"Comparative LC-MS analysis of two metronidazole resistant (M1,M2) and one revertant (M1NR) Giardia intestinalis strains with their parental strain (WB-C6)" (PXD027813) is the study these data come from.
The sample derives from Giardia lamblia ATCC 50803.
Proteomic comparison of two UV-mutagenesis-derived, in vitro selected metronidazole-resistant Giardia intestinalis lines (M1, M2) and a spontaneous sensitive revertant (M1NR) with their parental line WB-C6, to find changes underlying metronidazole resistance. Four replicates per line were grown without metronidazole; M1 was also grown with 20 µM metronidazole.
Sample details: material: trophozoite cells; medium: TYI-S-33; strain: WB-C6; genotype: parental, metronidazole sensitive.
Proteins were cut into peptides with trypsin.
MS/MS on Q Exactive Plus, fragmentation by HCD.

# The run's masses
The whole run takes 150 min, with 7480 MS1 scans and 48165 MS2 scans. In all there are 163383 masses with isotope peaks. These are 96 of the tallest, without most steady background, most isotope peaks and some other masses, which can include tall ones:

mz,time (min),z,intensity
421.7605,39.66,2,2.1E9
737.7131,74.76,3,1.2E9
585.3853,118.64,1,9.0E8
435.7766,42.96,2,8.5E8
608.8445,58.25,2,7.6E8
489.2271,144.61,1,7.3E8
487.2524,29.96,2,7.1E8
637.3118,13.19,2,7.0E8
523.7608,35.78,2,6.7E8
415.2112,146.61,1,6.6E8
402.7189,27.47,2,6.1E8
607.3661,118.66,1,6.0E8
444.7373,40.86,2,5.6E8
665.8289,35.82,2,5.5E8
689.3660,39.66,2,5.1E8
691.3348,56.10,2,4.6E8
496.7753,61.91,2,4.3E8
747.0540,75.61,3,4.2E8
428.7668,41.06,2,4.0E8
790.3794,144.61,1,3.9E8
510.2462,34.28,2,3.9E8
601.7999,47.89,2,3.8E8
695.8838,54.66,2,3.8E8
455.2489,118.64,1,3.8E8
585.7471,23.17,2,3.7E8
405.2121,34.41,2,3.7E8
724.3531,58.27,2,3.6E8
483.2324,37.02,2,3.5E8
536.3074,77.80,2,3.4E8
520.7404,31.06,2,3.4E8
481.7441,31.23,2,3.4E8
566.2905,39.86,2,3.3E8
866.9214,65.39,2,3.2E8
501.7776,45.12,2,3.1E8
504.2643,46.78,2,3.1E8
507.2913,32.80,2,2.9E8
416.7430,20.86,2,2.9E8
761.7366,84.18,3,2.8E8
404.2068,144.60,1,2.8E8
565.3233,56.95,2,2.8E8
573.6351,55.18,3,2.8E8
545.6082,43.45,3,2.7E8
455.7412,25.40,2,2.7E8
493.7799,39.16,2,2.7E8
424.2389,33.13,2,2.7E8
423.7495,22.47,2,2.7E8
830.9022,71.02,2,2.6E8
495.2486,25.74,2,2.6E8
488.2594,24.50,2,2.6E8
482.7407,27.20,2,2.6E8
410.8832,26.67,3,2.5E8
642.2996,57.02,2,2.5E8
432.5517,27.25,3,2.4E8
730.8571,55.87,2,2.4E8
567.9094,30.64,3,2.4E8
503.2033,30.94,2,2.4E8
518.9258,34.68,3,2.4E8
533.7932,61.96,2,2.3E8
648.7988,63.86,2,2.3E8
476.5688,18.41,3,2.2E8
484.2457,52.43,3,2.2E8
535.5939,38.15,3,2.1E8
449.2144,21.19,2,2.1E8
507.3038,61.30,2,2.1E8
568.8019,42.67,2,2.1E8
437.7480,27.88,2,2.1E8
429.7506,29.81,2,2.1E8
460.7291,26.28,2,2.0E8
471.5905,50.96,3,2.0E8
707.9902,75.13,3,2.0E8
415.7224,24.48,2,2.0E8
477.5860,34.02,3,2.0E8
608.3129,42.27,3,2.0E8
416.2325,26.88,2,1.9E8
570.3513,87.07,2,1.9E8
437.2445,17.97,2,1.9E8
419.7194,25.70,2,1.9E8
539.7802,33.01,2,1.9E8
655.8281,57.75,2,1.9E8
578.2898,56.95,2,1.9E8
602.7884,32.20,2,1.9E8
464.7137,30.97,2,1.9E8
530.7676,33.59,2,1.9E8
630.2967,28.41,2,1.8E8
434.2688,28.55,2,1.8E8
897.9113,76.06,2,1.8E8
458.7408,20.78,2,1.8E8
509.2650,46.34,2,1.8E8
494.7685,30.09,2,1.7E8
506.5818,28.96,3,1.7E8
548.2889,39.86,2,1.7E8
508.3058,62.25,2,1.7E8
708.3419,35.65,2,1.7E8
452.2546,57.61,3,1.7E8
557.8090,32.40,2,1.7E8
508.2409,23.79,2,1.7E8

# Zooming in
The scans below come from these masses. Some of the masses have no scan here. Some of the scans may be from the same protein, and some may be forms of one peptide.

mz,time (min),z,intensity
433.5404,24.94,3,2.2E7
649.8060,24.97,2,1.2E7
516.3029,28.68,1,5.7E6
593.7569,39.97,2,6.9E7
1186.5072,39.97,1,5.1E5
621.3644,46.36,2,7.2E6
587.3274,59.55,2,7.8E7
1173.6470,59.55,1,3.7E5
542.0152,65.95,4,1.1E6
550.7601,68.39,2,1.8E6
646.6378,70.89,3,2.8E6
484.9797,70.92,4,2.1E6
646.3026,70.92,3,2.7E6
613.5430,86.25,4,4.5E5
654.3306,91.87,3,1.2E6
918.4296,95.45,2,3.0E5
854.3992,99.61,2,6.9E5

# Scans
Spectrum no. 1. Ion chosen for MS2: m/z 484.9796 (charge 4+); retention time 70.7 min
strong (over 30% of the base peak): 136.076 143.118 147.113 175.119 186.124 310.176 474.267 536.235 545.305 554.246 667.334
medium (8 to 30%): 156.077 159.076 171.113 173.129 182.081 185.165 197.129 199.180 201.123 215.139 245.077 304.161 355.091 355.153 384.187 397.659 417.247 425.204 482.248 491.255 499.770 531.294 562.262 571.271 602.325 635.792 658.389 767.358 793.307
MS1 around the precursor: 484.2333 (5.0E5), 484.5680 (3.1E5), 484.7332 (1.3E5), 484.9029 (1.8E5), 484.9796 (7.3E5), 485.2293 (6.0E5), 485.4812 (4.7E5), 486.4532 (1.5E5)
Sequences that fit:
  GKSELDHLTC[+57.0215]ELEDYK (confidence 0.99)
From: Ankyrin repeat protein 1 (GL50803_009030, A8BXV9)
Fragment assignments: {"Y immonium": 136.076, "y1": 147.113, "b2": 186.124, "internal LT-H2O": 197.129, "internal LT": 215.139, "internal ED": 245.077, "y2": 310.176, "b7(2+)": 384.187, "y3": 425.204, "b9-H2O(2+)": 482.248, "b9(2+)": 491.255, "y4-H2O": 536.235, "y4": 554.246, "b10-H2O(2+)": 562.262, "b10(2+)": 571.271, "b11(2+)": 635.792, "y5": 667.334, "b7": 767.358}

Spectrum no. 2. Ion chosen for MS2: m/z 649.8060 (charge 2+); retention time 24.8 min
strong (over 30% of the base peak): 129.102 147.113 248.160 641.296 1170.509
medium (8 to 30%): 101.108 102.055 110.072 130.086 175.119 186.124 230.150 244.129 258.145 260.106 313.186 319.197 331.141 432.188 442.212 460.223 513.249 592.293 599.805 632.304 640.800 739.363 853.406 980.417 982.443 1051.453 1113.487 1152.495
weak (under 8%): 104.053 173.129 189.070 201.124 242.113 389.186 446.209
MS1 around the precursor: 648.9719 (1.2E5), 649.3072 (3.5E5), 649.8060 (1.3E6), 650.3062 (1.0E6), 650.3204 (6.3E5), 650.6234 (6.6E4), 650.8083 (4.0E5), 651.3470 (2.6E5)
Sequences that fit:
  KGMENFGSEATK (confidence 0.99)
From: Ankyrin repeat protein 1 (GL50803_009030, A8BXV9)
Fragment assignments: {"a1": 101.108, "E immonium": 102.055, "M immonium": 104.053, "y1-H2O": 129.102, "y1-NH3": 130.086, "y1": 147.113, "b2": 186.124, "internal GM": 189.070, "y2-H2O": 230.150, "y2": 248.160, "y3": 319.197, "b4": 446.209, "y6": 592.293, "prec-H2O(2+)": 640.800, "prec-NH3(2+)": 641.296, "y7": 739.363, "y8": 853.406, "b9": 980.417, "y9": 982.443, "b10": 1051.453, "y10": 1113.487, "b11": 1152.495, "y11": 1170.509}

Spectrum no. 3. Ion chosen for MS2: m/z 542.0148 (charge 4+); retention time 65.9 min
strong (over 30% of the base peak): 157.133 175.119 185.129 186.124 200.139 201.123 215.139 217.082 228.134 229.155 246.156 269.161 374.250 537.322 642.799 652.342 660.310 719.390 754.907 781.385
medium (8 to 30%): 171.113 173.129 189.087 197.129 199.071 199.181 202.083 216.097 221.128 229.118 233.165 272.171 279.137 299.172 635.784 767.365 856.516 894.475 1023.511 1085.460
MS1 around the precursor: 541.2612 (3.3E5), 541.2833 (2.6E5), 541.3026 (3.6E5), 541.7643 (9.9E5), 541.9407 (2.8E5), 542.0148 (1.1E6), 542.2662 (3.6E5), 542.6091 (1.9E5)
Sequences that fit:
  GKSELDHLTC[+57.0215]ELEDYKAR isolated at M+1 (confidence 0.99)
From: Ankyrin repeat protein 1 (GL50803_009030, A8BXV9)
Fragment assignments: {"y1": 175.119, "b2": 186.124, "internal SE-CO": 189.087, "internal LT-H2O": 197.129, "internal SE-H2O": 199.071, "internal KA": 200.139, "internal LD-CO": 201.123, "internal LT": 215.139, "internal SE": 217.082, "internal LD": 229.118, "y2": 246.156, "y4(2+)": 269.161, "y3": 374.250, "b11(2+)": 635.784, "y10(2+)": 642.799, "y5": 652.342, "y16(3+)": 660.310, "b7": 767.365, "y6": 781.385, "y7": 894.475, "y8": 1023.511}

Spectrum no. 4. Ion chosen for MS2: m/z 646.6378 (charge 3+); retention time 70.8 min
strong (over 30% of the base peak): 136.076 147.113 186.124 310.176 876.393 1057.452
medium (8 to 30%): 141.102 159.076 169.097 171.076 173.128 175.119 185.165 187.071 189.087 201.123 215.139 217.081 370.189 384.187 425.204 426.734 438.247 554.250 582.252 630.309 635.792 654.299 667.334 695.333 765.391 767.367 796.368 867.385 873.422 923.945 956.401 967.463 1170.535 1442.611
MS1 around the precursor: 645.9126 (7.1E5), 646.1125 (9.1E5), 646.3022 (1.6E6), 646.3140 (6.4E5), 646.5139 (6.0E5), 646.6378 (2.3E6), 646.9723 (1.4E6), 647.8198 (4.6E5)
Sequences that fit:
  GKSELDHLTC[+57.0215]ELEDYK isolated at M+1 (confidence 0.99)
From: Ankyrin repeat protein 1 (GL50803_009030, A8BXV9)
Fragment assignments: {"Y immonium": 136.076, "y1": 147.113, "b2-NH3": 169.097, "b2": 186.124, "internal SE-CO": 189.087, "internal LT": 215.139, "internal SE": 217.081, "y2": 310.176, "b7(2+)": 384.187, "y3": 425.204, "y4": 554.250, "b6": 630.309, "b11(2+)": 635.792, "y10(2+)": 654.299, "y5": 667.334, "b7": 767.367, "y6": 796.368, "y14-H2O(2+)": 867.385, "y14(2+)": 876.393, "y7": 956.401, "y8": 1057.452, "y9": 1170.535}

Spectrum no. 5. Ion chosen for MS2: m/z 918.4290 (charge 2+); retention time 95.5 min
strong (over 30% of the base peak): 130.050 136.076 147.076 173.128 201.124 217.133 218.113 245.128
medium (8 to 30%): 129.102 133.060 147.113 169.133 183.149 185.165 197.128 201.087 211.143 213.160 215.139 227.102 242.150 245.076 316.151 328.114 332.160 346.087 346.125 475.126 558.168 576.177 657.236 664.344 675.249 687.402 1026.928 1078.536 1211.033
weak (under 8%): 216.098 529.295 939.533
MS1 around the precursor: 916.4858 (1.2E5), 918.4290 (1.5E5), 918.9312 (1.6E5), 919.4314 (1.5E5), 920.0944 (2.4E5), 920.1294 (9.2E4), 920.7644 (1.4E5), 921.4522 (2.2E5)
Sequences that fit:
  DDDETVSQSLTNLSLAQ (confidence 0.90)
From: Ankyrin repeat protein 1 (GL50803_009030, A8BXV9)
Fragment assignments: {"y1-NH3": 130.050, "y1": 147.076, "y2-NH3": 201.087, "y2": 218.113, "internal DET-H2O": 328.114, "b3": 346.087, "internal DET": 346.125, "b4": 475.126, "b5-H2O": 558.168, "b5": 576.177, "b6-H2O": 657.236, "b6": 675.249}

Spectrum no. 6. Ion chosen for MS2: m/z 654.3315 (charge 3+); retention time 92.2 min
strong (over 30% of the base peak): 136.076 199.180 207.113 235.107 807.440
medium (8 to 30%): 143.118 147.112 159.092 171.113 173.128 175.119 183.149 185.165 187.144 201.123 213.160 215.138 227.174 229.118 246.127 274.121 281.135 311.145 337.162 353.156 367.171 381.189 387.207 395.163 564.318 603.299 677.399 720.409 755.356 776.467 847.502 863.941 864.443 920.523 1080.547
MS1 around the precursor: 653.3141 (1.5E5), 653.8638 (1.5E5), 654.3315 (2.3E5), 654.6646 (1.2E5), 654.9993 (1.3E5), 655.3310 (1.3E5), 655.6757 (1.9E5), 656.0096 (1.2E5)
Sequences that fit:
  YAAEN[+0.9840]GHAEVAAVLAQFAK (confidence 0.80)
From: Ankyrin repeat protein 1 (GL50803_009030, A8BXV9), if the peptide is right
Fragment assignments: {"Y immonium": 136.076, "y1": 147.112, "y2-NH3": 201.123, "a2": 207.113, "b2": 235.107, "y5": 564.318, "y6": 677.399, "y7": 776.467, "y8": 847.502, "y17(2+)": 863.941, "y17(2+) 13C": 864.443}

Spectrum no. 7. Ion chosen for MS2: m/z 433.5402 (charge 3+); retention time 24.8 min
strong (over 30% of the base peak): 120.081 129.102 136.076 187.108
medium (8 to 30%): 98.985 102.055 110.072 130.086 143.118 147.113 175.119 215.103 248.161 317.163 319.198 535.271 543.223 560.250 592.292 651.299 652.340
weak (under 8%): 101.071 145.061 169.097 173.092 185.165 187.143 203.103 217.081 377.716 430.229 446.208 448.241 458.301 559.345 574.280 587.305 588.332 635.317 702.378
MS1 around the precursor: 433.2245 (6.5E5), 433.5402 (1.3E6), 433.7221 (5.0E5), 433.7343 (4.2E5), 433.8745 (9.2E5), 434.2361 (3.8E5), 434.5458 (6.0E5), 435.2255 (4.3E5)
The same neutral mass as scan 2, in a different charge state and at about the same time. Recurring here: that scan's b4, y1, y2, y3 and y6.
Sequences that fit:
  KGMENFGSEATK (confidence 0.99)
From: Ankyrin repeat protein 1 (GL50803_009030, A8BXV9)
Fragment assignments: {"E immonium": 102.055, "F immonium": 120.081, "y1-H2O": 129.102, "y1-NH3": 130.086, "internal GS": 145.061, "y1": 147.113, "b2-NH3": 169.097, "internal AT": 173.092, "internal SE": 217.081, "y2": 248.161, "b3": 317.163, "y3": 319.198, "y4-H2O": 430.229, "b4": 446.208, "y4": 448.241, "y5": 535.271, "b5-NH3": 543.223, "b5": 560.250, "y6-H2O": 574.280, "y6": 592.292}

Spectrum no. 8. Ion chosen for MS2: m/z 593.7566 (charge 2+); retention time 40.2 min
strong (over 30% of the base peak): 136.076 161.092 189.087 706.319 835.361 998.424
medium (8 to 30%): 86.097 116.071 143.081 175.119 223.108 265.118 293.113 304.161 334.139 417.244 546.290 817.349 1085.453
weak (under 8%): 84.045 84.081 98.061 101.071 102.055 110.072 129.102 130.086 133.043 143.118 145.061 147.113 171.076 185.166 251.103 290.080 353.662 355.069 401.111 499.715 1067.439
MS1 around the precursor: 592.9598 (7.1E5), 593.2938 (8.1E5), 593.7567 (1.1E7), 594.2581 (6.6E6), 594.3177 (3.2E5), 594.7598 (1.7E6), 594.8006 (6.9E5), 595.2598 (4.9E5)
Sequences that fit:
  TSYEC[+57.0215]ELER (confidence 0.99)
From: Ankyrin repeat protein 1 (GL50803_009030, A8BXV9)
Fragment assignments: {"E-H2O immonium": 84.045, "L/I immonium": 86.097, "E immonium": 102.055, "C(cam) immonium": 133.043, "Y immonium": 136.076, "a2": 161.092, "b2-H2O": 171.076, "y1": 175.119, "b2": 189.087, "internal SY-CO": 223.108, "internal SY": 251.103, "internal YE-CO": 265.118, "internal EC[+57.0215]": 290.080, "internal YE": 293.113, "y2": 304.161, "b3-H2O": 334.139, "y5(2+)": 353.662, "y3": 417.244, "y7(2+)": 499.715, "y4": 546.290, "y5": 706.319, "y6-H2O": 817.349, "y6": 835.361, "y7": 998.424, "y8-H2O": 1067.439, "y8": 1085.453}

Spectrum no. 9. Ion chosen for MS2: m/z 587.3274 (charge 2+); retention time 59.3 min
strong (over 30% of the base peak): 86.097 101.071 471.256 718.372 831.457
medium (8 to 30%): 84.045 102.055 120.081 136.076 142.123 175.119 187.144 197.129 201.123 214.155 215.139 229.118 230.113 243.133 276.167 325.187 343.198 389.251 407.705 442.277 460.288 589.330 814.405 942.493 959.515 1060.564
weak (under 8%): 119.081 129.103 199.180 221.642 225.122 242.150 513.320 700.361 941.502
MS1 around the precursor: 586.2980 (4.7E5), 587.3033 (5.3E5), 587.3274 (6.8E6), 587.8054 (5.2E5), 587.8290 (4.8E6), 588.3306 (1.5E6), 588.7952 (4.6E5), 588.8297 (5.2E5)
Sequences that fit:
  ITQLEEALTR (confidence 0.99)
From: Ankyrin repeat protein 1 (GL50803_009030, A8BXV9)
Fragment assignments: {"E-H2O immonium": 84.045, "L/I immonium": 86.097, "Q immonium": 101.071, "E immonium": 102.055, "y1": 175.119, "a2": 187.144, "b2-H2O": 197.129, "internal QL-CO": 214.155, "b2": 215.139, "internal LE-H2O": 225.122, "internal TQ": 230.113, "internal QL": 242.150, "internal LE": 243.133, "y2": 276.167, "b3-H2O": 325.187, "b3": 343.198, "y3": 389.251, "y4-H2O": 442.277, "y4": 460.288, "y8-H2O(2+)": 471.256, "y5": 589.330, "y6-H2O": 700.361, "y6": 718.372, "y7": 831.457, "y8-H2O": 941.502, "y8-NH3": 942.493, "y8": 959.515, "y9": 1060.564}

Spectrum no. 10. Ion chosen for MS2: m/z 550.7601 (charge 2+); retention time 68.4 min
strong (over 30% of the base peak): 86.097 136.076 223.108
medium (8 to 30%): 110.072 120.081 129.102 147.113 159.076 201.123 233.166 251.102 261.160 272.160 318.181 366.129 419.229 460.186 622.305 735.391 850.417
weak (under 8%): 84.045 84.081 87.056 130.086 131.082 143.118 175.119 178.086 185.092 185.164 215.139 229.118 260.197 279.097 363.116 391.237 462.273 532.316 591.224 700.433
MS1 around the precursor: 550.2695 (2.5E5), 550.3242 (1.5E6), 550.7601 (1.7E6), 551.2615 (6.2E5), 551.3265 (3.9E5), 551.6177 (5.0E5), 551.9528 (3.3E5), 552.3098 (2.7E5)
Sequences that fit:
  SYDIC[+57.0215]AMIK (confidence 0.99)
From: Ankyrin repeat protein 1 (GL50803_009030, A8BXV9)
Fragment assignments: {"K-NH3 immonium": 84.081, "L/I immonium": 86.097, "y1-H2O": 129.102, "y1-NH3": 130.086, "Y immonium": 136.076, "y1": 147.113, "internal DI-CO": 201.123, "a2": 223.108, "internal DI": 229.118, "b2": 251.102, "y2": 260.197, "internal YD": 279.097, "internal C[+57.0215]AM": 363.116, "b3": 366.129, "y3": 391.237, "internal DIC[+57.0215]A": 460.186, "y4": 462.273, "y5": 622.305, "y6": 735.391, "y7": 850.417}

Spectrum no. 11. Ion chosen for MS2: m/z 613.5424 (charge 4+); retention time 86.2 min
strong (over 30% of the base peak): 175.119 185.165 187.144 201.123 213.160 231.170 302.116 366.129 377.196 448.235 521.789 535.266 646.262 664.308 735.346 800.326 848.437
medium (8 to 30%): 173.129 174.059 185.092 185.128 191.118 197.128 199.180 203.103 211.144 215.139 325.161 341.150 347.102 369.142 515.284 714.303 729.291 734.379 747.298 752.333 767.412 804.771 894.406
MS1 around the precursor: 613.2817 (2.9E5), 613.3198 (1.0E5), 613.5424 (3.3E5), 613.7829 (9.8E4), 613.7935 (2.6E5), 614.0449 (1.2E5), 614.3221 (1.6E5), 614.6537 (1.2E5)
Sequences that fit:
  YSDMLNAANSHADLVIAESAAMR isolated at M+1 (confidence 0.90)
From: Ankyrin repeat protein 1 (GL50803_009030, A8BXV9)
Fragment assignments: {"y1": 175.119, "internal IA": 185.128, "internal LV-CO": 185.165, "internal LV": 213.160, "b3": 366.129, "y3": 377.196, "y4": 448.235, "y10-H2O(2+)": 521.789, "y5": 535.266, "y6": 664.308, "y7": 735.346, "b14(2+)": 752.333, "y8": 848.437}

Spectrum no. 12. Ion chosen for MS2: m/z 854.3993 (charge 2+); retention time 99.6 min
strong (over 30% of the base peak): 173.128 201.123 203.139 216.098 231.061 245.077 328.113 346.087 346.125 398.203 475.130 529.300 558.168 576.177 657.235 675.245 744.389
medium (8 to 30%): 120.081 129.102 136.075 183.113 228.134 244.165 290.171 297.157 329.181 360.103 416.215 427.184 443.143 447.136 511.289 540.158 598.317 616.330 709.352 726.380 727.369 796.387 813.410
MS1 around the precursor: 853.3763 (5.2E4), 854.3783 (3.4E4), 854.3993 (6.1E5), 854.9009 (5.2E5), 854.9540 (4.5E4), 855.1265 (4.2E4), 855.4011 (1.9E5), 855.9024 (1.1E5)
Against scan 5, the neutral mass is about 128.06 Da lighter. Recurring here: scan 5's b3, b4, b5 and b6.
Sequences that fit:
  DDDETVSQSLTNLSLA (confidence 0.90)
From: Ankyrin repeat protein 1 (GL50803_009030, A8BXV9)
Fragment assignments: {"y2": 203.139, "b2": 231.061, "y3": 290.171, "internal DET-H2O": 328.113, "internal QSL": 329.181, "b3": 346.087, "internal DET": 346.125, "internal DDE": 360.103, "internal TVSQ": 416.215, "a4": 447.136, "b4": 475.130, "b5-H2O": 558.168, "b5": 576.177, "b6-H2O": 657.235, "b6": 675.245}

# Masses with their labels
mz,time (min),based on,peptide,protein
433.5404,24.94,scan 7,KGMENFGSEATK,Ankyrin repeat protein 1 (A8BXV9)
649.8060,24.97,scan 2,KGMENFGSEATK,Ankyrin repeat protein 1 (A8BXV9)
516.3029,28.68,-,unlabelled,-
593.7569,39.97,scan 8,TSYEC[+57.0215]ELER,Ankyrin repeat protein 1 (A8BXV9)
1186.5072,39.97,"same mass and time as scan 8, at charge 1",TSYEC[+57.0215]ELER,Ankyrin repeat protein 1 (A8BXV9)
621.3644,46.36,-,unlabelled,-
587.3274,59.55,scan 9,ITQLEEALTR,Ankyrin repeat protein 1 (A8BXV9)
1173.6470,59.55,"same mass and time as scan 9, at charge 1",ITQLEEALTR,Ankyrin repeat protein 1 (A8BXV9)
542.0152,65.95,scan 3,GKSELDHLTC[+57.0215]ELEDYKAR isolated at M+1,Ankyrin repeat protein 1 (A8BXV9)
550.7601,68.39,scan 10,SYDIC[+57.0215]AMIK,Ankyrin repeat protein 1 (A8BXV9)
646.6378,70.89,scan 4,GKSELDHLTC[+57.0215]ELEDYK isolated at M+1,Ankyrin repeat protein 1 (A8BXV9)
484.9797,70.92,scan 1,GKSELDHLTC[+57.0215]ELEDYK,Ankyrin repeat protein 1 (A8BXV9)
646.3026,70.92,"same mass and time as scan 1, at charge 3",GKSELDHLTC[+57.0215]ELEDYK,Ankyrin repeat protein 1 (A8BXV9)
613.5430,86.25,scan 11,YSDMLNAANSHADLVIAESAAMR isolated at M+1,Ankyrin repeat protein 1 (A8BXV9)
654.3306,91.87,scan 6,YAAEN[+0.9840]GHAEVAAVLAQFAK (uncertain),"Ankyrin repeat protein 1 (A8BXV9), if the peptide is right"
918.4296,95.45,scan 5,DDDETVSQSLTNLSLAQ,Ankyrin repeat protein 1 (A8BXV9)
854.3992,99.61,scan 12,DDDETVSQSLTNLSLA,Ankyrin repeat protein 1 (A8BXV9)

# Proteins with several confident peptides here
- Scans 1, 2, 3, 4, 5, 7, 8, 9, 10, 11 and 12: 9 peptides of Ankyrin repeat protein 1 (GL50803_009030, A8BXV9). These scans cover residues 186-202, 209-217, 224-235, 239-247, 252-274 and 277-304 of its 330 residues. Scan 6 may belong here too.